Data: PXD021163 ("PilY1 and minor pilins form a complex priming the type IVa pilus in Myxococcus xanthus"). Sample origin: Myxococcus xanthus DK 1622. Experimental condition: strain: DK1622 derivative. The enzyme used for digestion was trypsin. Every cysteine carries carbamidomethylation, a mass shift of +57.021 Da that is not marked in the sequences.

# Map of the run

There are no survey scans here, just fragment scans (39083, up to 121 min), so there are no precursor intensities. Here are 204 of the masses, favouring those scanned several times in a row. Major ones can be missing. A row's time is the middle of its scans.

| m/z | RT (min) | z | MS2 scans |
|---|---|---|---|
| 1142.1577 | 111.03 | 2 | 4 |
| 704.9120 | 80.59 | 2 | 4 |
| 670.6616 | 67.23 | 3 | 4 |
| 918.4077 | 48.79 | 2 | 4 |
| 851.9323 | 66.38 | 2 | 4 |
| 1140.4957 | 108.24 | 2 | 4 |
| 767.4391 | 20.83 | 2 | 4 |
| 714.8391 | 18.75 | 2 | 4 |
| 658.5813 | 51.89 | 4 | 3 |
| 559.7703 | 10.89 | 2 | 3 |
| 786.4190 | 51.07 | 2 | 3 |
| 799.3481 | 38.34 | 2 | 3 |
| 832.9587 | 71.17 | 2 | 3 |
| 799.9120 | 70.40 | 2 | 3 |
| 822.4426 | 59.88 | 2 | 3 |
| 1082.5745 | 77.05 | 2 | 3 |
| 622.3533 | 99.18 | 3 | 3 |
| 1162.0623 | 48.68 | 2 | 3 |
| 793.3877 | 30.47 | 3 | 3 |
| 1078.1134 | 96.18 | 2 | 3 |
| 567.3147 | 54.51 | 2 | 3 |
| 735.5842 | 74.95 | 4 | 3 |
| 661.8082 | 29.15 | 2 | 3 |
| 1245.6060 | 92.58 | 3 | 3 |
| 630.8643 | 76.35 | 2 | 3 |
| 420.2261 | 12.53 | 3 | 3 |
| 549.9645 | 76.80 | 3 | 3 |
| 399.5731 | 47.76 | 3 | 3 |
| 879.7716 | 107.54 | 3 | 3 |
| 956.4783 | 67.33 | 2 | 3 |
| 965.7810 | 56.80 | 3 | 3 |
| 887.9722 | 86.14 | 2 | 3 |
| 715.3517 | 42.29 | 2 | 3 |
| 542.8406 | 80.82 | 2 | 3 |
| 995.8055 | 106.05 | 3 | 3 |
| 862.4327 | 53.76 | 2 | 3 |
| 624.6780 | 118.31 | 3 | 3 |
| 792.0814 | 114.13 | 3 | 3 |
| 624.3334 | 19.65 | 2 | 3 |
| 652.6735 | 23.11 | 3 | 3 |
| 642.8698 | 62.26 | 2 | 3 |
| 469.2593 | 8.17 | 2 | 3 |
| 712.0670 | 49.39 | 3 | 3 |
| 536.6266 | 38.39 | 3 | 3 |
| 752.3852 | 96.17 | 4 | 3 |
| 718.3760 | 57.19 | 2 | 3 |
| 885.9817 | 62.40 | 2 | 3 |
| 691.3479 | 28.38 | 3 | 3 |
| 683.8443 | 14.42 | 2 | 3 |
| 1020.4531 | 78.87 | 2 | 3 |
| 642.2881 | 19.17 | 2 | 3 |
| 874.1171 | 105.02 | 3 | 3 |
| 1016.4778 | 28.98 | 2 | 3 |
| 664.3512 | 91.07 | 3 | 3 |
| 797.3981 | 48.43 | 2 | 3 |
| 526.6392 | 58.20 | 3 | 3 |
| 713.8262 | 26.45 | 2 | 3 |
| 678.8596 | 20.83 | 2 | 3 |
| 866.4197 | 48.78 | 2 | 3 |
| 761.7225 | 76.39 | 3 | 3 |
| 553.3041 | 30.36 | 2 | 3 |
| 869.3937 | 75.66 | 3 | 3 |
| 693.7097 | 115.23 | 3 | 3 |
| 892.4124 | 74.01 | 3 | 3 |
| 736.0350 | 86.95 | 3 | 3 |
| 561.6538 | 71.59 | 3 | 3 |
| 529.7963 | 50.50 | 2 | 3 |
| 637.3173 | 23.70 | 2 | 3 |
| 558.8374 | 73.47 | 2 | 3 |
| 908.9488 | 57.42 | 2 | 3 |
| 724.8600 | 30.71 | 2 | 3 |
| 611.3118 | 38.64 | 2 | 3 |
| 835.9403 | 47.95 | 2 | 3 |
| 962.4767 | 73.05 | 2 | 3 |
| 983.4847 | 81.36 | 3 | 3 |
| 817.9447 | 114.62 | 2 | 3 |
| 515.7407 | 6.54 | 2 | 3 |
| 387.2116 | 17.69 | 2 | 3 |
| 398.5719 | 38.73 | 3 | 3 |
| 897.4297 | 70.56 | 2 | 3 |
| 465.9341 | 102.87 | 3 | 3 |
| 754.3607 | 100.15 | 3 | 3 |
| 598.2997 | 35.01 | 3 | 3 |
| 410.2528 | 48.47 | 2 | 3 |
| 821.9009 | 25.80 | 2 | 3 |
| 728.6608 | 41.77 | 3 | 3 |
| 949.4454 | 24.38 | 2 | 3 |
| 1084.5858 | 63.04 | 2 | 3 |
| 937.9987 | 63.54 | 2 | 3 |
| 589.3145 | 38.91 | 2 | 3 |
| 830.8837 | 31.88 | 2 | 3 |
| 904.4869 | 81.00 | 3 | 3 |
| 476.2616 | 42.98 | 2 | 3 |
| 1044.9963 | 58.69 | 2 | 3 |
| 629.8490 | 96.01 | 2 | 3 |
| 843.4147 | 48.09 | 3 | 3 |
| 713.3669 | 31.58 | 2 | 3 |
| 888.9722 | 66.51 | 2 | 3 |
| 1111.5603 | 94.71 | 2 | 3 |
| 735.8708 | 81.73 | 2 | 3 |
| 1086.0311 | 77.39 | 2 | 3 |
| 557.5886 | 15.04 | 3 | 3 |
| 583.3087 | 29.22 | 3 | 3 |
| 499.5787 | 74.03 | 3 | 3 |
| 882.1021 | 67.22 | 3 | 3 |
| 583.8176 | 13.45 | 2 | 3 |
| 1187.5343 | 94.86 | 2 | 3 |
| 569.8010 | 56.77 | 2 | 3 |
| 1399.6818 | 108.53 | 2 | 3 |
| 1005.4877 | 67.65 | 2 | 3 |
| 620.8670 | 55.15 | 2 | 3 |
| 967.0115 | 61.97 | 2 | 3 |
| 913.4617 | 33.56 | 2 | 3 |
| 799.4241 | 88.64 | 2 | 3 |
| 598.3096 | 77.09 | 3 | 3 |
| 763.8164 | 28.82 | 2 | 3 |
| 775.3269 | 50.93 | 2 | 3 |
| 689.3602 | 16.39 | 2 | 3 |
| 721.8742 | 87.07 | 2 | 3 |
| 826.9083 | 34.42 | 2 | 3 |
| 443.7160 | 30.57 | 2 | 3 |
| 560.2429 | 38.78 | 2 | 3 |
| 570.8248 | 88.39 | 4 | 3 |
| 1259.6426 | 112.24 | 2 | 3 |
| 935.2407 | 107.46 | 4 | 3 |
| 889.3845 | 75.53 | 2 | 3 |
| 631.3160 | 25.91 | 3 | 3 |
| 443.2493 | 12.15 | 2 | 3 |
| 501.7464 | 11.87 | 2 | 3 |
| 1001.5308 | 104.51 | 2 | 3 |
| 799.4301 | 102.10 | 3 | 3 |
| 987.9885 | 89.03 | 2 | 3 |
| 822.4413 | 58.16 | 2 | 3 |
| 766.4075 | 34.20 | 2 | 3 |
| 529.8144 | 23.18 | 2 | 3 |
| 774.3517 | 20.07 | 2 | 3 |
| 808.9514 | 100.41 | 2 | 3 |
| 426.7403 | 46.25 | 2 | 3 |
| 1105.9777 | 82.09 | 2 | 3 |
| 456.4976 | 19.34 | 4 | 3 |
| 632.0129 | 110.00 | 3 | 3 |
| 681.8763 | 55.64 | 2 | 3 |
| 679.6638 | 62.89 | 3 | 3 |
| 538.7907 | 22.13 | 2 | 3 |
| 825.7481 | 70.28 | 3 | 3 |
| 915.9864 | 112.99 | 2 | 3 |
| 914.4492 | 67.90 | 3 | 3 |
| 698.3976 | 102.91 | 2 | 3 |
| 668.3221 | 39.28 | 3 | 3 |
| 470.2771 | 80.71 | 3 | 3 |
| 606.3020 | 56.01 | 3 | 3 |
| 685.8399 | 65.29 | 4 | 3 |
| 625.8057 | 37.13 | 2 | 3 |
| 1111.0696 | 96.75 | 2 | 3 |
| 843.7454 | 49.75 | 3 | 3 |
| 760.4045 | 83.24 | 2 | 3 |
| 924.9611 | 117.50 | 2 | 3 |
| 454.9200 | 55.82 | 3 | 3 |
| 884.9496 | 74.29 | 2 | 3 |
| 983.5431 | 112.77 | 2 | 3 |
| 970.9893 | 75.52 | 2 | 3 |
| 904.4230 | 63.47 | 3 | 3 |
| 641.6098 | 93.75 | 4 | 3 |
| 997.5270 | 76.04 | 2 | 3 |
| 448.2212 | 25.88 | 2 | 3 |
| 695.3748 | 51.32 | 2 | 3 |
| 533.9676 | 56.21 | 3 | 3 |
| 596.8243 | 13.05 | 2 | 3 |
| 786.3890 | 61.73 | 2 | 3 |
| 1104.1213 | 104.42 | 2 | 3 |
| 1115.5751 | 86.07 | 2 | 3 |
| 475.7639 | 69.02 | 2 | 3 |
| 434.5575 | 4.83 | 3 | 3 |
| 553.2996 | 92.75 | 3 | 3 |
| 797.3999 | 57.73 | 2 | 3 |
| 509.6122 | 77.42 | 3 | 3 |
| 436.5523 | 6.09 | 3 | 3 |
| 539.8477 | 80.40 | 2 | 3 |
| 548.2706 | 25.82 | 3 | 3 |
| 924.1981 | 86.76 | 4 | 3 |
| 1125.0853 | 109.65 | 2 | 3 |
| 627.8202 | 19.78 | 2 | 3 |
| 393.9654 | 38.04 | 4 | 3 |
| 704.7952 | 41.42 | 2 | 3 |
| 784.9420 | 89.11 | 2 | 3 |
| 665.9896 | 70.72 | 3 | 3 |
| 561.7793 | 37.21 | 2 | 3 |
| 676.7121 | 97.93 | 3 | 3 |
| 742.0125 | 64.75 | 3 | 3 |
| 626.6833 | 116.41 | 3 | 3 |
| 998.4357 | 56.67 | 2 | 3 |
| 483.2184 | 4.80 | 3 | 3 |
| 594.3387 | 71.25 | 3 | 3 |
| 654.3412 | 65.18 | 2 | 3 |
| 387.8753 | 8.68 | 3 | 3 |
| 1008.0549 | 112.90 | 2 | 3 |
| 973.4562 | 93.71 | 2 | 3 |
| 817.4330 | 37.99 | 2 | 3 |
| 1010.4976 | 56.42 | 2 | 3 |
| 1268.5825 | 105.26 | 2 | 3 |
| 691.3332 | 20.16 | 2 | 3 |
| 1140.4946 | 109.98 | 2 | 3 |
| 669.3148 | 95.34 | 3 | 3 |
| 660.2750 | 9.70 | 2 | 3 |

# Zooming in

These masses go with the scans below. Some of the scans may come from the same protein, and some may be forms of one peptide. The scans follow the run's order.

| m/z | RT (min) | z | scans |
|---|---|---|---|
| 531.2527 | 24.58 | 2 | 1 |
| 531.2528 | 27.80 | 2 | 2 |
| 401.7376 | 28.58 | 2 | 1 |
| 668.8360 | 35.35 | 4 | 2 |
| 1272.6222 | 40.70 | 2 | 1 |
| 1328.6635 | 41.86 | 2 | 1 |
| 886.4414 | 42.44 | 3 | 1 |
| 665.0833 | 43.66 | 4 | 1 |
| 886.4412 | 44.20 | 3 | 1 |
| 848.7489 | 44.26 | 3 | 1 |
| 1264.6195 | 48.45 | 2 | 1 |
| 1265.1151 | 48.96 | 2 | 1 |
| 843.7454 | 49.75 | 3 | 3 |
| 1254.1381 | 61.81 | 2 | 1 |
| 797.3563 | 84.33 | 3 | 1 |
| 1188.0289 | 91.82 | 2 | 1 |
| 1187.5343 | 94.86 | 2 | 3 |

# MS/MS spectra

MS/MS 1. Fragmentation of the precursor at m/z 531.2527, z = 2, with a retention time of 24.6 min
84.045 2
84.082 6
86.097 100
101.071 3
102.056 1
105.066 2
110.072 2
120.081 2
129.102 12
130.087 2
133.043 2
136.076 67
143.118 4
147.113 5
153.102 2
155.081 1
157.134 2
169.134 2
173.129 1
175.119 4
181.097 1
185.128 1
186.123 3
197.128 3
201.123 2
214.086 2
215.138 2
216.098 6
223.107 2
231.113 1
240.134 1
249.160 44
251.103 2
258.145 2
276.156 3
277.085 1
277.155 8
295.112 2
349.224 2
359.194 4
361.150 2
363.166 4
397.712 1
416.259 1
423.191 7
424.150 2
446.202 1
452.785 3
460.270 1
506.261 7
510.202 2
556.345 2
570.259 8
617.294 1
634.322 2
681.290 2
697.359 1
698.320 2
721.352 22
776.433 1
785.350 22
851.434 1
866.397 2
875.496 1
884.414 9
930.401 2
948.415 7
Annotated peaks:
mz,ion
147.11,y1
276.16,y2
423.19,y3
570.26,y4
698.32,y5
785.35,y6
948.42,y7
277.16,b2
129.10,y1-H2O
130.09,y1-NH3
258.15,y2-H2O
359.19,y3-CH4SO
506.26,y4-CH4SO
634.32,y5-CH4SO
681.29,y5-NH3
721.35,y6-CH4SO
884.41,y7-CH4SO
930.40,y7-H2O
249.16,a2
216.10,int(SQ)
223.11,int(YS-CO)
251.10,int(YS)
277.09,int(M[Oxidation]E)
295.11,int(FM[Oxidation])
363.17,int(SQF)
510.20,int(SQFM[Oxidation])
84.05,imm. E-H2O
84.08,imm. K-NH3
86.10,imm. L/I
101.07,imm. Q
102.06,imm. E
120.08,imm. F
136.08,imm. Y
Rank 1: IYSQFM[Oxidation]EK
How sure: 0.99

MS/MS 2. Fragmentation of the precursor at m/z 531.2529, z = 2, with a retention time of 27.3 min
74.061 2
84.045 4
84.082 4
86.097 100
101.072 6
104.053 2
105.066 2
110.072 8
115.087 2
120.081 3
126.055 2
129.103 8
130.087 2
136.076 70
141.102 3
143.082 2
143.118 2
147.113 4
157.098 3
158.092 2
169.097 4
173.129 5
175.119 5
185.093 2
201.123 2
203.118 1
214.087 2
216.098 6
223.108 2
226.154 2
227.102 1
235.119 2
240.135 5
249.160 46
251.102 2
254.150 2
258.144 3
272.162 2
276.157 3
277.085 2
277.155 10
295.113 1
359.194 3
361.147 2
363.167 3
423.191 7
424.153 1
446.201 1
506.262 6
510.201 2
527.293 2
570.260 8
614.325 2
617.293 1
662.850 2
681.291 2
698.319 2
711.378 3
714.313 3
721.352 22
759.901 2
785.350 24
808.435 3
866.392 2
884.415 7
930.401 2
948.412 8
The same precursor as scan 1, but 3 min later. The peaks in common include scan 1's b2, y1, y2, y3, y4, y5, y6 and y7.
Annotated peaks:
mz,ion
147.11,y1
276.16,y2
423.19,y3
570.26,y4
698.32,y5
785.35,y6
948.41,y7
277.16,b2
129.10,y1-H2O
130.09,y1-NH3
258.14,y2-H2O
359.19,y3-CH4SO
506.26,y4-CH4SO
681.29,y5-NH3
721.35,y6-CH4SO
884.42,y7-CH4SO
930.40,y7-H2O
249.16,a2
216.10,int(SQ)
223.11,int(YS-CO)
251.10,int(YS)
277.09,int(M[Oxidation]E)
295.11,int(FM[Oxidation])
363.17,int(SQF)
424.15,int(FM[Oxidation]E)
510.20,int(SQFM[Oxidation])
84.05,imm. E-H2O
84.08,imm. K-NH3
86.10,imm. L/I
101.07,imm. Q
104.05,imm. M
120.08,imm. F
136.08,imm. Y
Rank 1: IYSQFM[Oxidation]EK
How sure: 0.99

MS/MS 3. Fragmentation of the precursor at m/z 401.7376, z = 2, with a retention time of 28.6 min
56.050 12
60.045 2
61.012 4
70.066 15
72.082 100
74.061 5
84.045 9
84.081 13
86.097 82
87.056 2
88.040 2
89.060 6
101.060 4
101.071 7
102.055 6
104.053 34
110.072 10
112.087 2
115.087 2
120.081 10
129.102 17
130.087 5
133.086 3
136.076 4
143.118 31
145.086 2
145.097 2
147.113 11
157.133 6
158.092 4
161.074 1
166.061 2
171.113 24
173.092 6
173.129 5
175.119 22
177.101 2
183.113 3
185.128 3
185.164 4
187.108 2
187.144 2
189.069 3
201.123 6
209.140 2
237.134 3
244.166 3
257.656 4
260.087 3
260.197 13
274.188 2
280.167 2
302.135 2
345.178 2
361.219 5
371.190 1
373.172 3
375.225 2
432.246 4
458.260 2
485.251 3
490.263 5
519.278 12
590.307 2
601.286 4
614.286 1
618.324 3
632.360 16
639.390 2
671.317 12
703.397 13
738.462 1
Annotated peaks:
mz,ion
147.11,y1
260.20,y2
375.23,y3
432.25,y4
519.28,y5
632.36,y6
703.40,y7
171.11,b2
129.10,y1-H2O
130.09,y1-NH3
143.12,a2
157.13,int(AL-CO)
173.13,int(LS-CO)
183.11,int(LS-H2O)
185.13,int(AL)
201.12,int(LS)
260.09,int(SGD)
373.17,int(LSGD)
60.05,imm. S
72.08,imm. V
84.08,imm. K-NH3
86.10,imm. L/I
88.04,imm. D
Rank 1: VALSGDLK
How sure: 0.99

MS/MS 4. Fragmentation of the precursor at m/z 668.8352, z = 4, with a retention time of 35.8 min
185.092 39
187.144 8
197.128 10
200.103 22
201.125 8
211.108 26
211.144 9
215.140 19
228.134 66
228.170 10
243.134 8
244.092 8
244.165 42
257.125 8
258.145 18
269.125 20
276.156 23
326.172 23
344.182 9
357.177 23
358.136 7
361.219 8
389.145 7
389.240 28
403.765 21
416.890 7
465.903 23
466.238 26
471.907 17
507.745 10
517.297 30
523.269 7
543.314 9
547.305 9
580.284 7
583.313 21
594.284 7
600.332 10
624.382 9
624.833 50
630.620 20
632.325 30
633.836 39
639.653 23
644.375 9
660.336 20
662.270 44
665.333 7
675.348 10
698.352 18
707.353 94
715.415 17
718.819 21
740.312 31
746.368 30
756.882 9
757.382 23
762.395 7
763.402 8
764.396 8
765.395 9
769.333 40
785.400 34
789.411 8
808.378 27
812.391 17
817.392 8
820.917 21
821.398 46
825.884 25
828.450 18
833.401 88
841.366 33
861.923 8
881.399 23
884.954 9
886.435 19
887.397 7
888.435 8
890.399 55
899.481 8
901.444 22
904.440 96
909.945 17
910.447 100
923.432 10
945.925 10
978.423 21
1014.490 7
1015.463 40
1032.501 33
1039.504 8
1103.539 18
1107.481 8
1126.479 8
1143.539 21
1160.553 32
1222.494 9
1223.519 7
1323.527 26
Annotated peaks:
mz,ion
276.16,y2
389.24,y3
517.30,y4
632.33,y5
746.37,y6
833.40,y7
904.44,y8
1032.50,y9
1103.54,y10
1160.55,y11
228.17,b2
624.38,b6
361.22,b7 2+
583.31,b11 2+
633.84,b12 2+
707.35,b13 2+
471.91,b13 3+
756.88,b14 2+
785.40,b15 2+
820.92,b16 2+
884.95,b17 2+
258.15,y2-H2O
886.44,y8-H2O
887.40,y8-NH3
1014.49,y9-H2O
1015.46,y9-NH3
507.75,y9-H2O 2+
1143.54,y11-NH3
211.14,b2-NH3
624.83,b12-H2O 2+
698.35,b13-H2O 2+
200.10,int(AQ)
215.14,int(LE-CO)
228.13,int(VGA)
243.13,int(LE)
244.09,int(DQ)
257.13,int(GAQ)
269.13,int(PGN)
326.17,int(PLD)
357.18,int(DQL)
358.14,int(NDQ)
594.28,int(PGNPLD)
Rank 1: KVKPGNPLDTDTM[Oxidation]VGAQASNDQLEK
How sure: 0.99

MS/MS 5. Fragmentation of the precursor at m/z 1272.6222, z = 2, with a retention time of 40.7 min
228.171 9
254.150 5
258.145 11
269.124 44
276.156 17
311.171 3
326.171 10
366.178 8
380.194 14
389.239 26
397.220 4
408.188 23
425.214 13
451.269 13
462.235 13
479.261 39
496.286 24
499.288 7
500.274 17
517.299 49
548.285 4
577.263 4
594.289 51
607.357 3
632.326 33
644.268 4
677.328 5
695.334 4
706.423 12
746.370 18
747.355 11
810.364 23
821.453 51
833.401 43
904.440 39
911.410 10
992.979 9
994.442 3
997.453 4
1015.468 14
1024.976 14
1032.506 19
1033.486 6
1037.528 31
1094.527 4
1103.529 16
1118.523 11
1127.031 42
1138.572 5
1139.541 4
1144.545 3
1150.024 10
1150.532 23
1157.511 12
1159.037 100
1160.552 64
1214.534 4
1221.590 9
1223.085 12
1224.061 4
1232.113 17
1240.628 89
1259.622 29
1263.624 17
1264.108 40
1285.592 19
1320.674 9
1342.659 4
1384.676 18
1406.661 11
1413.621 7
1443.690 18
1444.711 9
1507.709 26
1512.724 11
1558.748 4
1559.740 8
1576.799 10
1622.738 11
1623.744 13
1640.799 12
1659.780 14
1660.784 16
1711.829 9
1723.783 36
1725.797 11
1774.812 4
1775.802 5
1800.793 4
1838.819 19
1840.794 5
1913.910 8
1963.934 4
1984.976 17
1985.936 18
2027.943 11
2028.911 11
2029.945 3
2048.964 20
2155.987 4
Compared with scan 4, this peptide measures about 128.08 Da lighter. Recurring here: scan 4's y4, y5, y6, y7, y8, y9, y10 and y11.
Annotated peaks:
mz,ion
276.16,y2
389.24,y3
517.30,y4
632.33,y5
746.37,y6
833.40,y7
904.44,y8
1032.51,y9
1103.53,y10
1160.55,y11
1259.62,y12
1406.66,y13
1507.71,y14
1622.74,y15
1723.78,y16
1838.82,y17
2048.96,y19
1024.98,y19 2+
1159.04,y22 2+
1223.09,y23 2+
228.17,b2
496.29,b5
706.42,b7
821.45,b8
1037.53,b10
1138.57,b11
1384.68,b13
1512.72,b15
1640.80,b16
1711.83,b17
2027.94,b20
2155.99,b21
258.15,y2-H2O
499.29,y4-H2O
500.27,y4-NH3
1015.47,y9-NH3
1342.66,y13-CH4SO
1659.78,y16-CH4SO
1774.81,y17-CH4SO
992.98,y19-CH4SO 2+
1127.03,y22-CH4SO 2+
1150.02,y22-H2O 2+
1150.53,y22-NH3 2+
479.26,b5-NH3
1320.67,b13-CH4SO
1576.80,b16-CH4SO
1963.93,b20-CH4SO
1263.62,precursor-H2O 2+
1264.11,precursor-NH3 2+
269.12,int(PGN)
326.17,int(PLD)
366.18,int(PGNP)
397.22,int(KPGN)
594.29,int(PGNPLD)
1623.74,y15 M+1
1660.78,y16-CH4SO M+1
1775.80,y17-CH4SO M+1
Rank 1: VKPGNPLDTDTM[Oxidation]VGAQASNDQLEK
How sure: 0.99

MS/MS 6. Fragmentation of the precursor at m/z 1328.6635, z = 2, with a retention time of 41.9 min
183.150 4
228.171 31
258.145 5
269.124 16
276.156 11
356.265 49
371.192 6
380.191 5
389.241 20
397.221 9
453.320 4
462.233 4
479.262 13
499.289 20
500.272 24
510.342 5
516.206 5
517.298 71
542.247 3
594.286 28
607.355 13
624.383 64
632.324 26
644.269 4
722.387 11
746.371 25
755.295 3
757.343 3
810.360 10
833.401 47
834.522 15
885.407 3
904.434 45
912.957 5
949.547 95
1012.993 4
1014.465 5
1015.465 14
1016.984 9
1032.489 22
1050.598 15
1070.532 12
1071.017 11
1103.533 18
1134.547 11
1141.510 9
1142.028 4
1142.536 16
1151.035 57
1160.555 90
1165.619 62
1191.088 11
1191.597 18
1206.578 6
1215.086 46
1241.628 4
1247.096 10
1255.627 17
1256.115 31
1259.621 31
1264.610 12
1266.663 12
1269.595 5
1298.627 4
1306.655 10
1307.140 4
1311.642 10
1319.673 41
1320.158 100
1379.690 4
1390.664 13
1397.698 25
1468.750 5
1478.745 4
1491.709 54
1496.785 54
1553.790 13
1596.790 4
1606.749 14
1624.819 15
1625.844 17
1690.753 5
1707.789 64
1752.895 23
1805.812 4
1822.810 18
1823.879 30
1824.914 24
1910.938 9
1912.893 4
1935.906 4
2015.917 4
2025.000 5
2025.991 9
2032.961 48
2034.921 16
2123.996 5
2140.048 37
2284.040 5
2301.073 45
Against scan 4, the neutral mass is about 16.00 Da lighter. Recurring here: scan 4's y4, y5, y6, y7, y8, y9, y10 and y11.
Annotated peaks:
mz,ion
276.16,y2
389.24,y3
517.30,y4
632.32,y5
746.37,y6
833.40,y7
904.43,y8
1032.49,y9
1103.53,y10
1160.56,y11
1259.62,y12
1390.66,y13
1491.71,y14
1606.75,y15
1707.79,y16
1822.81,y17
1935.91,y18
2032.96,y19
1016.98,y19 2+
2301.07,y22
1151.04,y22 2+
1215.09,y23 2+
1264.61,y24 2+
228.17,b2
356.27,b3
453.32,b4
510.34,b5
624.38,b6
834.52,b8
949.55,b9
1050.60,b10
1165.62,b11
1266.66,b12
1397.70,b13
1496.79,b14
1553.79,b15
1624.82,b16
1752.90,b17
1910.94,b19
2025.00,b20
1012.99,b20 2+
2140.05,b21
1070.53,b21 2+
1134.55,b22 2+
1191.09,b23 2+
1255.63,b24 2+
258.15,y2-H2O
499.29,y4-H2O
500.27,y4-NH3
1015.47,y9-NH3
1142.54,y11-H2O
1241.63,y12-H2O
1690.75,y16-NH3
1805.81,y17-NH3
2015.92,y19-NH3
2284.04,y22-NH3
1142.03,y22-H2O 2+
1206.58,y23-NH3 2+
1256.12,y24-NH3 2+
607.36,b6-NH3
1379.69,b13-H2O
1478.75,b14-H2O
1247.10,b24-NH3 2+
1319.67,precursor-H2O 2+
1320.16,precursor-NH3 2+
269.12,int(PGN)
371.19,int(QLE)
397.22,int(KPGN)
479.26,int(PGNPL)
542.25,int(PLDTD)
594.29,int(PGNPLD)
1191.60,b23 2+ M+1
2025.99,b20 M+1
Rank 1: KVKPGNPLDTDTMVGAQASNDQLEK
How sure: 0.99

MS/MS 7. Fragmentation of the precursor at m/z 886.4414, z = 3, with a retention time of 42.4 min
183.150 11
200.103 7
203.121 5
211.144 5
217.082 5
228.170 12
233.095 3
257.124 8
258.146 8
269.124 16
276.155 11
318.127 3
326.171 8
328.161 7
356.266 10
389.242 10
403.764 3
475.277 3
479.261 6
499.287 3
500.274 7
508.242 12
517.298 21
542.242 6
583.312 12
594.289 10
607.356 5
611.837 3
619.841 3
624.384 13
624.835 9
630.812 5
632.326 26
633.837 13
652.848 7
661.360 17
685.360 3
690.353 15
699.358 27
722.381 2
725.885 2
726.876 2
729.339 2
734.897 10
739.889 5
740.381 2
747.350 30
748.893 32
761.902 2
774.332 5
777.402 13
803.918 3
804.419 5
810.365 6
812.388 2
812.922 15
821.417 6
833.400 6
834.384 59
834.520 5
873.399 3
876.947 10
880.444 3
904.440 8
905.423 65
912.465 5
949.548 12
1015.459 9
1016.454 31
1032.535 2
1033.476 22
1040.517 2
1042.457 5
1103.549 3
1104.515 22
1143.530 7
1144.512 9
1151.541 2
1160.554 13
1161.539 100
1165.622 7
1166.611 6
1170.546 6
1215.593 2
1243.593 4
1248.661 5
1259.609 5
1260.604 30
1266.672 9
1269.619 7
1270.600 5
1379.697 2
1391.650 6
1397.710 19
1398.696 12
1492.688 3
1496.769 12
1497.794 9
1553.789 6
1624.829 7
Against scan 6, this peptide measures about 0.99 Da heavier. Recurring here: that scan's b13, b14, b15, b16, y2, y3, y4 and y5. Shifted by that mass: that scan's y6 to 747.35, y7 to 834.38, y8 to 905.42, y9 to 1033.48, y10 to 1104.52.
Annotated peaks:
mz,ion
276.16,y2
389.24,y3
517.30,y4
632.33,y5
747.35,y6
834.38,y7
905.42,y8
1033.48,y9
1104.52,y10
1161.54,y11
1260.60,y12
630.81,y12 2+
1391.65,y13
1492.69,y14
1151.54,y22 2+
228.17,b2
356.27,b3
624.38,b6
834.52,b8
949.55,b9
475.28,b9 2+
1165.62,b11
583.31,b11 2+
1266.67,b12
633.84,b12 2+
1397.71,b13
699.36,b13 2+
1496.77,b14
748.89,b14 2+
1553.79,b15
777.40,b15 2+
1624.83,b16
812.92,b16 2+
876.95,b17 2+
912.47,b18 2+
258.15,y2-H2O
499.29,y4-H2O
500.27,y4-NH3
729.34,y6-H2O
1015.46,y9-H2O
1016.45,y9-NH3
508.24,y9-H2O 2+
1143.53,y11-H2O
1144.51,y11-NH3
1243.59,y12-NH3
211.14,b2-NH3
607.36,b6-NH3
1248.66,b12-H2O
624.84,b12-H2O 2+
1379.70,b13-H2O
690.35,b13-H2O 2+
739.89,b14-H2O 2+
740.38,b14-NH3 2+
803.92,b16-H2O 2+
804.42,b16-NH3 2+
880.44,precursor-H2O 3+
200.10,int(AQ)
217.08,int(DT)
233.10,int(TM)
257.12,int(GAQ)
269.12,int(PGN)
318.13,int(TDT)
326.17,int(PLD)
328.16,int(GAQA)
479.26,int(PGNPL)
542.24,int(PLDTD)
594.29,int(PGNPLD)
Rank 1: KVKPGNPLDTDTMVGAQASN[Deamidated]DQLEK
How sure: 0.99

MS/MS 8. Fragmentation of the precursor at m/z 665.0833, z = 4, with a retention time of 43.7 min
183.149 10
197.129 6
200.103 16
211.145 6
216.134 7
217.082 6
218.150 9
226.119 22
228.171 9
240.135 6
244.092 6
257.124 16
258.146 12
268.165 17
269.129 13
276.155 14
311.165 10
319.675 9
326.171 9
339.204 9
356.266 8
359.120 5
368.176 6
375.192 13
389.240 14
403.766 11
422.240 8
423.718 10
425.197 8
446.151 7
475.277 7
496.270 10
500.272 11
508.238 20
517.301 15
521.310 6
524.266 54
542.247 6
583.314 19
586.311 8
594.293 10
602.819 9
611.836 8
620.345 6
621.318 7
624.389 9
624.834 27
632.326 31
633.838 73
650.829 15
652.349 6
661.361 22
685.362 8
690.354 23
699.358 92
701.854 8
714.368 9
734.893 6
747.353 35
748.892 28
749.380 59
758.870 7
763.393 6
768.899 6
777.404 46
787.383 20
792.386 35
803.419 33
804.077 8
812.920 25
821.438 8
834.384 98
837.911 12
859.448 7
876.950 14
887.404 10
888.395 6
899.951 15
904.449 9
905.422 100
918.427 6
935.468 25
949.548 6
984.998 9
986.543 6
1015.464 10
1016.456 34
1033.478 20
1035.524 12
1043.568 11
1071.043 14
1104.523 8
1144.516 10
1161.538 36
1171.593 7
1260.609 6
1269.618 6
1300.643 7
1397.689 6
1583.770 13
The same neutral mass as scan 7, in a different charge state. Shared peaks include that scan's y5, y6, y7, y8, y9, y10, y11 and y12.
Annotated peaks:
mz,ion
276.16,y2
389.24,y3
517.30,y4
632.33,y5
747.35,y6
834.38,y7
905.42,y8
1033.48,y9
1104.52,y10
1161.54,y11
1260.61,y12
228.17,b2
356.27,b3
624.39,b6
949.55,b9
475.28,b9 2+
583.31,b11 2+
633.84,b12 2+
699.36,b13 2+
748.89,b14 2+
777.40,b15 2+
812.92,b16 2+
876.95,b17 2+
258.15,y2-H2O
500.27,y4-NH3
887.40,y8-H2O
888.40,y8-NH3
1015.46,y9-H2O
1016.46,y9-NH3
508.24,y9-H2O 2+
1144.52,y11-NH3
211.15,b2-NH3
624.83,b12-H2O 2+
690.35,b13-H2O 2+
200.10,int(AQ)
217.08,int(DT)
244.09,int(DQ)
257.12,int(GAQ)
326.17,int(PLD)
359.12,int(N[Deamidated]DQ)
446.15,int(SN[Deamidated]DQ)
542.25,int(PLDTD)
594.29,int(PGNPLD)
Rank 1: KVKPGNPLDTDTMVGAQASN[Deamidated]DQLEK
How sure: 0.99

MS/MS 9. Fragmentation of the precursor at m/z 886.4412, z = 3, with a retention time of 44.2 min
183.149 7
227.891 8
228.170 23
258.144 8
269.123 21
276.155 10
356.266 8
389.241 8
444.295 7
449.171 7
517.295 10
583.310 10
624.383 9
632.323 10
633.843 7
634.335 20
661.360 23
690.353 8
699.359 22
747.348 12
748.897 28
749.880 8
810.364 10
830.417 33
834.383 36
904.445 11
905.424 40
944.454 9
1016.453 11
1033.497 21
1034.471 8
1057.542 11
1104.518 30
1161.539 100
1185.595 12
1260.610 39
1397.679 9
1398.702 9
Same precursor as scan 7, but 2 min later. Recurring here: scan 7's y5, y6, y7, y8, y9, y10, y11 and y12.
Annotated peaks:
mz,ion
276.16,y2
389.24,y3
517.30,y4
632.32,y5
747.35,y6
834.38,y7
905.42,y8
1033.50,y9
1104.52,y10
1161.54,y11
1260.61,y12
228.17,b2
356.27,b3
624.38,b6
583.31,b11 2+
633.84,b12 2+
699.36,b13 2+
748.90,b14 2+
258.14,y2-H2O
1016.45,y9-NH3
690.35,b13-H2O 2+
269.12,int(PGN)
449.17,int(TDTM)
Rank 1: KVKPGNPLDTDTMVGAQASN[Deamidated]DQLEK
How sure: 0.98

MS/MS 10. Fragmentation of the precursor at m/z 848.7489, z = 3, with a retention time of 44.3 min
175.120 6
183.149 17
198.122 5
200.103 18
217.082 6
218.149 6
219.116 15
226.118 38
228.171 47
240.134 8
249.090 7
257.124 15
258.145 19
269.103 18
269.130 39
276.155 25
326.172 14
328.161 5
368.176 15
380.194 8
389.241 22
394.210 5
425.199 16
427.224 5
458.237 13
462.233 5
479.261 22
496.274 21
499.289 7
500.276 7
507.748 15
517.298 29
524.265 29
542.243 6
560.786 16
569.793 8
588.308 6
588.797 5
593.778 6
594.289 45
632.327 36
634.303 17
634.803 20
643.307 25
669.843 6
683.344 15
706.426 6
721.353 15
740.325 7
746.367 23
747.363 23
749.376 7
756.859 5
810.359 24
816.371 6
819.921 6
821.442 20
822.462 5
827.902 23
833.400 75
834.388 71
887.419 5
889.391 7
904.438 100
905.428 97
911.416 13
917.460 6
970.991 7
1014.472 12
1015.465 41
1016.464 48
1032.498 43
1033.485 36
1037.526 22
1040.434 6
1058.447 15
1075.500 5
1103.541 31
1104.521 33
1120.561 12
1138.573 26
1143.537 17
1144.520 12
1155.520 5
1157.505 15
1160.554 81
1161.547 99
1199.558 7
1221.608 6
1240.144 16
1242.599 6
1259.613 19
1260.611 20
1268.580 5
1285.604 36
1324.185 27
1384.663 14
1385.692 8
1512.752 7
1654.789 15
Same neutral mass as scan 5, in a different charge state, but 4 min later. Shared peaks include that scan's y5, y6, y7, y8, y9, y10, y11 and y12.
Annotated peaks:
mz,ion
276.16,y2
389.24,y3
517.30,y4
632.33,y5
746.37,y6
833.40,y7
904.44,y8
1032.50,y9
1103.54,y10
1160.55,y11
1259.61,y12
228.17,b2
706.43,b7
821.44,b8
1037.53,b10
1138.57,b11
569.79,b11 2+
1285.60,b12
643.31,b12 2+
1384.66,b13
721.35,b14 2+
1512.75,b15
1014.47,b20 2+
1199.56,b23 2+
258.15,y2-H2O
499.29,y4-H2O
500.28,y4-NH3
816.37,y7-NH3
887.42,y8-NH3
1015.47,y9-NH3
507.75,y9-H2O 2+
1143.54,y11-NH3
1242.60,y12-NH3
1016.46,y19-NH3 2+
479.26,b5-NH3
240.13,b5-NH3 2+
1120.56,b11-H2O
560.79,b11-H2O 2+
1221.61,b12-CH4SO
1268.58,b12-NH3
634.30,b12-H2O 2+
634.80,b12-NH3 2+
200.10,int(AQ)
217.08,int(DT)
249.09,int(TM[Oxidation])
257.12,int(GAQ)
326.17,int(PLD)
328.16,int(GAQA)
542.24,int(PLDTD)
594.29,int(PGNPLD)
1260.61,y12 M+1
Rank 1: VKPGNPLDTDTM[Oxidation]VGAQASNDQLEK
How sure: 0.99

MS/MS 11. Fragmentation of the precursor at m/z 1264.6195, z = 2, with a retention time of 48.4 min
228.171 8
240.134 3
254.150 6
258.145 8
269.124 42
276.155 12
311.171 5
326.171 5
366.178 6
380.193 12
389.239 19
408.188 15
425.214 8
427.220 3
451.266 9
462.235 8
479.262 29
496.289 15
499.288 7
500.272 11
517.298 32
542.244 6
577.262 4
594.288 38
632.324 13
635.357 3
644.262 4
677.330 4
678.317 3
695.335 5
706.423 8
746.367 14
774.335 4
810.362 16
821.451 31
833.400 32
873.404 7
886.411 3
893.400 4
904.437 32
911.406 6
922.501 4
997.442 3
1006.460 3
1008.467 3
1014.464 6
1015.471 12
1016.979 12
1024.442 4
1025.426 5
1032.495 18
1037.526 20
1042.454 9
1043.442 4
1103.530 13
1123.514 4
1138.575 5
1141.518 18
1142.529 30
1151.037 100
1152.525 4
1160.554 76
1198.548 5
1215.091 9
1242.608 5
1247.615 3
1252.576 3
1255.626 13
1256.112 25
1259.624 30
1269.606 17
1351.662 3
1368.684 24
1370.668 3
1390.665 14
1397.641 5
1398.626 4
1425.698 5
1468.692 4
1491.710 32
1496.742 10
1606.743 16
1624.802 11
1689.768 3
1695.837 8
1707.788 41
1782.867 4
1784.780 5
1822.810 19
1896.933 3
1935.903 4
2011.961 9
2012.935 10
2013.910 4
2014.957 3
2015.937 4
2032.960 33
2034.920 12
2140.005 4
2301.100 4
Relative to scan 10, the neutral mass is about 16.00 Da lighter. The peaks in common include that scan's y5, y6, y7, y8, y9, y10, y11 and y12. Shifted by that mass: that scan's b12 to 1269.61, b13 to 1368.68, b15 to 1496.74.
Annotated peaks:
mz,ion
276.16,y2
389.24,y3
517.30,y4
632.32,y5
746.37,y6
833.40,y7
904.44,y8
1032.50,y9
1103.53,y10
1160.55,y11
1259.62,y12
1390.67,y13
1491.71,y14
1606.74,y15
1707.79,y16
1822.81,y17
1935.90,y18
2032.96,y19
1016.98,y19 2+
1151.04,y22 2+
1215.09,y23 2+
228.17,b2
496.29,b5
706.42,b7
821.45,b8
922.50,b9
1037.53,b10
1138.58,b11
1269.61,b12
1368.68,b13
1425.70,b14
1496.74,b15
1624.80,b16
1695.84,b17
1782.87,b18
2140.01,b21
258.15,y2-H2O
499.29,y4-H2O
500.27,y4-NH3
1015.47,y9-NH3
1689.77,y16-H2O
2015.94,y19-NH3
1008.47,y19-NH3 2+
479.26,b5-NH3
1351.66,b13-NH3
1256.11,precursor-NH3 2+
269.12,int(PGN)
326.17,int(PLD)
366.18,int(PGNP)
427.22,int(PLDT)
542.24,int(PLDTD)
594.29,int(PGNPLD)
Rank 1: VKPGNPLDTDTMVGAQASNDQLEK
How sure: 0.99

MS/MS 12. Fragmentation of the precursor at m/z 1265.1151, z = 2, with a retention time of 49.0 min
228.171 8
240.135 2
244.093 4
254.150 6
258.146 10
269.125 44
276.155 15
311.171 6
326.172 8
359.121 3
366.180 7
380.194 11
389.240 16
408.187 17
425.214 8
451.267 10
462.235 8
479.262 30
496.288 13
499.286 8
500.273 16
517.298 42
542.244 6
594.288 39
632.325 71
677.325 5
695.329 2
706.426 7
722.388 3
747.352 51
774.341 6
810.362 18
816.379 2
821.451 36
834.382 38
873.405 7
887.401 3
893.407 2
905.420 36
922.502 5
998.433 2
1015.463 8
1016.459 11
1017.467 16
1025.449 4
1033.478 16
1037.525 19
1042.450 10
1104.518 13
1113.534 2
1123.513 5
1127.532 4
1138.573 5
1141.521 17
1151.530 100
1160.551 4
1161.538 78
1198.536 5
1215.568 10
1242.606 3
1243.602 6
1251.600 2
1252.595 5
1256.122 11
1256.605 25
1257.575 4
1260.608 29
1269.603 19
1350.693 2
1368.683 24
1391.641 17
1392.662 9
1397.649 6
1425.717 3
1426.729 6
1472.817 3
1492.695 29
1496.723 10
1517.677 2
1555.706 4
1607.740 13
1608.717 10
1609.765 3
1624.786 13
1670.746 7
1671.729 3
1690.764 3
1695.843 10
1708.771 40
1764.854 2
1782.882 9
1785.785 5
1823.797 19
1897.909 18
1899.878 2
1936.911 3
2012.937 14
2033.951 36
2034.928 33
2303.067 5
Relative to scan 11, the neutral mass is about 0.99 Da heavier. The peaks in common include scan 11's b14, b16, b17, b18, y2, y3, y4 and y5. Moved by the same mass: that scan's y6 to 747.35, y7 to 834.38, y8 to 905.42, y9 to 1033.48, y10 to 1104.52.
Annotated peaks:
mz,ion
276.16,y2
389.24,y3
517.30,y4
632.33,y5
747.35,y6
834.38,y7
905.42,y8
1033.48,y9
1104.52,y10
1161.54,y11
1260.61,y12
1391.64,y13
1492.70,y14
1607.74,y15
1708.77,y16
1823.80,y17
2033.95,y19
1017.47,y19 2+
1151.53,y22 2+
1215.57,y23 2+
228.17,b2
496.29,b5
706.43,b7
821.45,b8
922.50,b9
1037.53,b10
1138.57,b11
1269.60,b12
1368.68,b13
1425.72,b14
1624.79,b16
1695.84,b17
1782.88,b18
1897.91,b19
2012.94,b20
1127.53,b22 2+
258.15,y2-H2O
499.29,y4-H2O
500.27,y4-NH3
816.38,y7-H2O
887.40,y8-H2O
1015.46,y9-H2O
1016.46,y9-NH3
1242.61,y12-H2O
1690.76,y16-H2O
479.26,b5-NH3
1251.60,b12-H2O
1252.60,b12-NH3
1764.85,b18-H2O
1256.61,precursor-NH3 2+
244.09,int(DQ)
269.13,int(PGN)
326.17,int(PLD)
359.12,int(N[Deamidated]DQ)
366.18,int(PGNP)
542.24,int(PLDTD)
594.29,int(PGNPLD)
Rank 1: VKPGNPLDTDTMVGAQASN[Deamidated]DQLEK
How sure: 0.99

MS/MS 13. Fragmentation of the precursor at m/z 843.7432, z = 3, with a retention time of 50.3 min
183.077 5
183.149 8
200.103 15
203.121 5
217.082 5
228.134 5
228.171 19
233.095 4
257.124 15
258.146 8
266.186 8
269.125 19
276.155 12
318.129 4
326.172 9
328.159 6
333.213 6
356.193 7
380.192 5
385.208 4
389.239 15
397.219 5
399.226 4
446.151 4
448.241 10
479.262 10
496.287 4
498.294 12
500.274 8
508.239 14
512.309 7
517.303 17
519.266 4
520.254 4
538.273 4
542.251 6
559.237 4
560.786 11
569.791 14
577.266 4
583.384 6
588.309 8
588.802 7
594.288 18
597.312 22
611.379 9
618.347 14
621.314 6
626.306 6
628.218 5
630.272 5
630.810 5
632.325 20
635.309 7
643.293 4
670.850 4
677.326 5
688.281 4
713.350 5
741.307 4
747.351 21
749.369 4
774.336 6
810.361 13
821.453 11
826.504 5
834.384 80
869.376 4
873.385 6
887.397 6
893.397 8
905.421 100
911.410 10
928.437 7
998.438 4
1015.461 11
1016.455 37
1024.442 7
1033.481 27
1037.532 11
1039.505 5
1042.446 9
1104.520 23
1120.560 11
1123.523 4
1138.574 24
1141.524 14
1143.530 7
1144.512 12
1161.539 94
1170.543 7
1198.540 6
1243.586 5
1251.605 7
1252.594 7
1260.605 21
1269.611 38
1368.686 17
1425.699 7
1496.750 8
Same neutral mass as scan 12, at another charge. Shared peaks include that scan's y5, y6, y7, y8, y9, y10, y11 and y12.
Annotated peaks:
mz,ion
276.16,y2
389.24,y3
517.30,y4
632.33,y5
747.35,y6
834.38,y7
905.42,y8
1033.48,y9
1104.52,y10
1161.54,y11
1260.61,y12
630.81,y12 2+
228.17,b2
496.29,b5
821.45,b8
1037.53,b10
519.27,b10 2+
1138.57,b11
569.79,b11 2+
1269.61,b12
635.31,b12 2+
1368.69,b13
1425.70,b14
713.35,b14 2+
1496.75,b15
258.15,y2-H2O
500.27,y4-NH3
1015.46,y9-H2O
1016.46,y9-NH3
508.24,y9-H2O 2+
1143.53,y11-H2O
1144.51,y11-NH3
1243.59,y12-NH3
479.26,b5-NH3
1120.56,b11-H2O
560.79,b11-H2O 2+
1251.61,b12-H2O
1252.59,b12-NH3
626.31,b12-H2O 2+
200.10,int(AQ)
217.08,int(DT)
228.13,int(VGA)
233.10,int(TM)
257.12,int(GAQ)
269.13,int(PGN)
318.13,int(TDT)
326.17,int(PLD)
328.16,int(GAQA)
356.19,int(VGAQ)
397.22,int(KPGN)
446.15,int(SN[Deamidated]DQ)
594.29,int(PGNPLD)
643.29,int(PLDTDT)
Rank 1: VKPGNPLDTDTMVGAQASN[Deamidated]DQLEK
How sure: 0.99

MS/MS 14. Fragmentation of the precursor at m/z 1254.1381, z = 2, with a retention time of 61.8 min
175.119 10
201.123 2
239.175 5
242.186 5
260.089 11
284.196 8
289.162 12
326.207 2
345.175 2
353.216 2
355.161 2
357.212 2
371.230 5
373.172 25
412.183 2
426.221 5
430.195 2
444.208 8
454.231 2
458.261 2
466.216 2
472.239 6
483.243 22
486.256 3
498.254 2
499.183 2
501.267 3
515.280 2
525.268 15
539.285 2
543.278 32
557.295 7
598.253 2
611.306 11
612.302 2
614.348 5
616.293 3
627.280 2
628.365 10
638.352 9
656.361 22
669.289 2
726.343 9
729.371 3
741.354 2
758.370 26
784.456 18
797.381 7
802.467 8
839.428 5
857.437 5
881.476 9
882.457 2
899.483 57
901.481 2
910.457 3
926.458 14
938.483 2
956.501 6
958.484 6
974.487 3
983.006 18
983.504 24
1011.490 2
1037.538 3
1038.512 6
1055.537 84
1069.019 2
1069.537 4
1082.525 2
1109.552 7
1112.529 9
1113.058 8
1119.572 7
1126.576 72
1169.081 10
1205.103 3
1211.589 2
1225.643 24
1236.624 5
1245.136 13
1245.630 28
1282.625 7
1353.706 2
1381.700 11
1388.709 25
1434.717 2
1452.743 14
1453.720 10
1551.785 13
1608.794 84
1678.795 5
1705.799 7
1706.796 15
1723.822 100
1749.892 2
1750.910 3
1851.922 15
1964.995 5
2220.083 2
Annotated peaks:
mz,ion
175.12,y1
289.16,y2
426.22,y3
483.24,y4
611.31,y5
758.37,y6
857.44,y7
958.48,y8
1055.54,y9
1126.58,y10
1225.64,y11
1388.71,y12
1551.79,y13
1608.79,y14
1723.82,y15
1851.92,y16
926.46,y16 2+
1965.00,y17
983.01,y17 2+
1069.02,y19 2+
1169.08,y21 2+
284.20,b3
371.23,b4
543.28,b6
656.36,b7
784.46,b8
899.48,b9
956.50,b10
1119.57,b11
1282.63,b12
1381.70,b13
1452.74,b14
1749.89,b17
466.22,y4-NH3
1037.54,y9-H2O
1038.51,y9-NH3
1109.55,y10-NH3
1705.80,y15-H2O
1706.80,y15-NH3
974.49,y17-NH3 2+
353.22,b4-H2O
525.27,b6-H2O
638.35,b7-H2O
881.48,b9-H2O
882.46,b9-NH3
938.48,b10-H2O
1434.72,b14-H2O
515.28,a6
628.37,a7
1353.71,a13
1245.14,precursor-H2O 2+
1245.63,precursor-NH3 2+
201.12,int(LS)
242.19,int(LK)
260.09,int(SGD)
357.21,int(DLK)
373.17,int(LSGD)
472.24,int(DLKD)
499.18,int(DGYY)
983.50,y17 2+ M+1
Rank 1: VALSGDLKDGYYVAPTVFQGHNR
How sure: 0.99

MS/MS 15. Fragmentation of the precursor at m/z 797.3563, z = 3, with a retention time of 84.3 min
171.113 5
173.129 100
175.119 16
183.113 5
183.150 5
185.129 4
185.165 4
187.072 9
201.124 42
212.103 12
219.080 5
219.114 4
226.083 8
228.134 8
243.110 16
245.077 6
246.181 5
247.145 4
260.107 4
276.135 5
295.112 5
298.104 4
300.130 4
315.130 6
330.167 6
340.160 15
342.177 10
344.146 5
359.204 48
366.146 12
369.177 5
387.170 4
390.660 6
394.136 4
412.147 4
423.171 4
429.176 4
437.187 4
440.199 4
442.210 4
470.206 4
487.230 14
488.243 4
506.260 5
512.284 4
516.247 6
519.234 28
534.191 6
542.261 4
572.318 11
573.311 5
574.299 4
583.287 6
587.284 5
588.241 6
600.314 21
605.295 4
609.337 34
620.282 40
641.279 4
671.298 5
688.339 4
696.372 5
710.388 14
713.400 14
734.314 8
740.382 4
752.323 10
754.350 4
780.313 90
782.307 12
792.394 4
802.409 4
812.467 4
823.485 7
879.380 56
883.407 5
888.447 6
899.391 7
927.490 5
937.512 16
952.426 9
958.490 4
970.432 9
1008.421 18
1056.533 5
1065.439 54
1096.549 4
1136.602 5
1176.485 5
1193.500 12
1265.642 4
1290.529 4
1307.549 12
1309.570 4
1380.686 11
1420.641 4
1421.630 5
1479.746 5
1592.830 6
Annotated peaks:
mz,ion
175.12,y1
359.20,y3
519.23,y4
620.28,y5
780.31,y6
390.66,y6 2+
879.38,y7
440.20,y7 2+
1008.42,y8
1065.44,y9
1193.50,y10
1307.55,y11
1420.64,y12
201.12,b2
330.17,b3
605.30,b6
752.32,b7
899.39,b8
970.43,b9
342.18,y3-NH3
1176.49,y10-NH3
588.24,y10-H2O 2+
1290.53,y11-NH3
183.11,b2-H2O
369.18,b4-H2O
516.25,b5-H2O
587.28,b6-H2O
734.31,b7-H2O
952.43,b9-H2O
173.13,a2
185.13,int(AL)
187.07,int(EG)
219.08,int(AM[Oxidation])
219.11,int(FA)
228.13,int(LN)
243.11,int(NQ)
260.11,int(VC)
276.14,int(GFA)
295.11,int(M[Oxidation]F)
300.13,int(NQG)
315.13,int(QGE)
366.15,int(FAM[Oxidation])
423.17,int(GFAM[Oxidation])
429.18,int(NQGE)
437.19,int(AM[Oxidation]FA)
Rank 1: SLEGFAM[Oxidation]FALNQGEVCTCPSR
How sure: 0.99
Apparently also in the isolation window: SLPNQFIIVDEAQNLTPHEVK, charge 3, m/z 798.09; its peaks: y2 246.18, y4 512.28, y5 609.34, y8 937.51, y10 1136.60, y11 1265.64, y13 1479.75, y14 1592.83

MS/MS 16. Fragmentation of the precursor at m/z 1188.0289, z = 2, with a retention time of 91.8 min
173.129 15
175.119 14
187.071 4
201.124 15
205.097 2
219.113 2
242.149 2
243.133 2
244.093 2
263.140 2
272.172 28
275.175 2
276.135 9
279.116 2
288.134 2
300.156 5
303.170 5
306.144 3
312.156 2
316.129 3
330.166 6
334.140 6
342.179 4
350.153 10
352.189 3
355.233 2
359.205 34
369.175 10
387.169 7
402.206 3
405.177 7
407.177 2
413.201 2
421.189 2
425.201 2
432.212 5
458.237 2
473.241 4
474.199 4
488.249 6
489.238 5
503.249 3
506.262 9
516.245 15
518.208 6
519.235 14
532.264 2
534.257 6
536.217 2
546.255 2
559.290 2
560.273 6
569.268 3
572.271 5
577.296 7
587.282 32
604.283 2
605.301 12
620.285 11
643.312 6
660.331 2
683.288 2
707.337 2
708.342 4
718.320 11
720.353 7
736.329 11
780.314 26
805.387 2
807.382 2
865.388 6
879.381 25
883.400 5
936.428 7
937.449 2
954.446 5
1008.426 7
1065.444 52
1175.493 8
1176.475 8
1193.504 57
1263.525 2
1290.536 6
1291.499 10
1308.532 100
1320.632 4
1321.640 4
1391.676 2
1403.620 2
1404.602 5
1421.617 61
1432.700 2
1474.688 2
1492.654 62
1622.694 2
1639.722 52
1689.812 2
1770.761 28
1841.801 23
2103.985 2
Relative to scan 15, this peptide measures about 15.00 Da lighter. Recurring here: that scan's y3, y4, y5, y6, y7, y8, y9 and y10.
Annotated peaks:
mz,ion
175.12,y1
359.21,y3
519.24,y4
620.29,y5
780.31,y6
879.38,y7
1008.43,y8
1065.44,y9
1193.50,y10
1308.53,y11
1421.62,y12
1492.65,y13
1639.72,y14
1770.76,y15
1841.80,y16
201.12,b2
330.17,b3
534.26,b5
736.33,b7
883.40,b8
954.45,b9
342.18,y3-NH3
1175.49,y10-H2O
1176.48,y10-NH3
1291.50,y11-NH3
1404.60,y12-NH3
1622.69,y14-NH3
312.16,b3-H2O
369.18,b4-H2O
516.25,b5-H2O
587.28,b6-H2O
718.32,b7-H2O
865.39,b8-H2O
936.43,b9-H2O
173.13,a2
506.26,a5
708.34,a7
187.07,int(EG)
205.10,int(GF)
219.11,int(FA)
243.13,int(LE)
244.09,int(N[Deamidated]Q)
276.14,int(GFA)
279.12,int(MF)
300.16,int(LEG)
316.13,int(EGF-H2O)
334.14,int(EGF)
350.15,int(FAM)
405.18,int(EGFA)
407.18,int(GFAM)
421.19,int(AMFA)
Rank 1: SLEGFAMFALN[Deamidated]QGEVCTCPSR
How sure: 0.99

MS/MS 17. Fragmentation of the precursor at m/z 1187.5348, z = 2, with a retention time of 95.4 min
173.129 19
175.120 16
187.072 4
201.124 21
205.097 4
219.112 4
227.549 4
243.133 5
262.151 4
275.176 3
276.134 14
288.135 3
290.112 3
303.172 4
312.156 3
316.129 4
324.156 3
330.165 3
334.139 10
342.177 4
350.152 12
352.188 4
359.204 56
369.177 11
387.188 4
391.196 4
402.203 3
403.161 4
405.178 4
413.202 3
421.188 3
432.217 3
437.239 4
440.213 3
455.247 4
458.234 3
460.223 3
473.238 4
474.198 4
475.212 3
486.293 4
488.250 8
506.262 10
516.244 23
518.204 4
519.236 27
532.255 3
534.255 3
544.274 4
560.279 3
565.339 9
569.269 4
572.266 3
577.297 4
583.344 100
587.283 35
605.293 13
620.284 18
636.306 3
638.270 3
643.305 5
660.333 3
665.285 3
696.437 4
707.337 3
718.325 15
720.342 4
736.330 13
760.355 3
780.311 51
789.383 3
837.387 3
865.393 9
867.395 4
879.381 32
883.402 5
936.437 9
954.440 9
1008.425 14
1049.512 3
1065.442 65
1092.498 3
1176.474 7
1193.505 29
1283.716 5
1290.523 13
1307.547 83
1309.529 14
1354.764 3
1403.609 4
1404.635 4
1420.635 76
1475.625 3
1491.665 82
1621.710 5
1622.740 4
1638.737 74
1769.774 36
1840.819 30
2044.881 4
Relative to scan 16, this peptide measures about 0.99 Da lighter. Shared peaks include scan 16's y3, y4, y5, y6, y7, y8, y9 and y10. Shifted by that mass: that scan's y11 to 1307.55, y12 to 1420.64, y13 to 1491.67, y14 to 1638.74, y15 to 1769.77.
Annotated peaks:
mz,ion
175.12,y1
262.15,y2
359.20,y3
519.24,y4
620.28,y5
780.31,y6
879.38,y7
1008.43,y8
1065.44,y9
1193.51,y10
1307.55,y11
1420.64,y12
1491.67,y13
1638.74,y14
1769.77,y15
1840.82,y16
2044.88,y18
201.12,b2
330.17,b3
387.19,b4
534.26,b5
605.29,b6
736.33,b7
883.40,b8
954.44,b9
342.18,y3-NH3
1176.47,y10-NH3
1290.52,y11-NH3
1403.61,y12-NH3
1621.71,y14-NH3
312.16,b3-H2O
369.18,b4-H2O
516.24,b5-H2O
587.28,b6-H2O
718.33,b7-H2O
865.39,b8-H2O
936.44,b9-H2O
1049.51,b10-H2O
173.13,a2
506.26,a5
577.30,a6
187.07,int(EG)
205.10,int(GF)
219.11,int(FA)
243.13,int(LE)
276.13,int(GFA)
316.13,int(EGF-H2O)
334.14,int(EGF)
350.15,int(FAM)
405.18,int(EGFA)
421.19,int(AMFA)
Rank 1: SLEGFAMFALNQGEVCTCPSR
How sure: 0.99

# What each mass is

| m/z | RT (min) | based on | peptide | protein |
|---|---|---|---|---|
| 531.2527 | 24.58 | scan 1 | IYSQFM[Oxidation]EK | Aldehyde dehydrogenase family protein (Q1D2C8) |
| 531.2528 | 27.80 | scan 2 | IYSQFM[Oxidation]EK | Aldehyde dehydrogenase family protein (Q1D2C8) |
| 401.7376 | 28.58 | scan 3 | VALSGDLK | Aldehyde dehydrogenase family protein (Q1D2C8) |
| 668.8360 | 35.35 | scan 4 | KVKPGNPLDTDTM[Oxidation]VGAQASNDQLEK | Aldehyde dehydrogenase family protein (Q1D2C8) |
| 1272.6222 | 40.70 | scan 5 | VKPGNPLDTDTM[Oxidation]VGAQASNDQLEK | Aldehyde dehydrogenase family protein (Q1D2C8) |
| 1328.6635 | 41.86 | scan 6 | KVKPGNPLDTDTMVGAQASNDQLEK | Aldehyde dehydrogenase family protein (Q1D2C8) |
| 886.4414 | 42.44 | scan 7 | KVKPGNPLDTDTMVGAQASN[Deamidated]DQLEK | Aldehyde dehydrogenase family protein (Q1D2C8) |
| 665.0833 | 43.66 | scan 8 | KVKPGNPLDTDTMVGAQASN[Deamidated]DQLEK | Aldehyde dehydrogenase family protein (Q1D2C8) |
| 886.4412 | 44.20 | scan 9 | KVKPGNPLDTDTMVGAQASN[Deamidated]DQLEK | Aldehyde dehydrogenase family protein (Q1D2C8) |
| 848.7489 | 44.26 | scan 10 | VKPGNPLDTDTM[Oxidation]VGAQASNDQLEK | Aldehyde dehydrogenase family protein (Q1D2C8) |
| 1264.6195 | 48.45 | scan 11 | VKPGNPLDTDTMVGAQASNDQLEK | Aldehyde dehydrogenase family protein (Q1D2C8) |
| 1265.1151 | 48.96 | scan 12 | VKPGNPLDTDTMVGAQASN[Deamidated]DQLEK | Aldehyde dehydrogenase family protein (Q1D2C8) |
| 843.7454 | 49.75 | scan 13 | VKPGNPLDTDTMVGAQASN[Deamidated]DQLEK | Aldehyde dehydrogenase family protein (Q1D2C8) |
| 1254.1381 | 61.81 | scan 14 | VALSGDLKDGYYVAPTVFQGHNR | Aldehyde dehydrogenase family protein (Q1D2C8) |
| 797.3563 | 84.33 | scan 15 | SLEGFAM[Oxidation]FALNQGEVCTCPSR | Aldehyde dehydrogenase family protein (Q1D2C8) |
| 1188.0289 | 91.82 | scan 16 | SLEGFAMFALN[Deamidated]QGEVCTCPSR | Aldehyde dehydrogenase family protein (Q1D2C8) |
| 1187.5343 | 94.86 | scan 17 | SLEGFAMFALNQGEVCTCPSR | Aldehyde dehydrogenase family protein (Q1D2C8) |

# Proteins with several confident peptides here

- Scans 1, 2, 3, 4, 5, 6, 7, 8, 9, 10, 11, 12, 13, 14, 15, 16 and 17: 6 peptides of Aldehyde dehydrogenase family protein (MXAN_5040, Q1D2C8). These scans cover residues 286-306, 313-320, 327-351 and 373-395 of its 506 residues.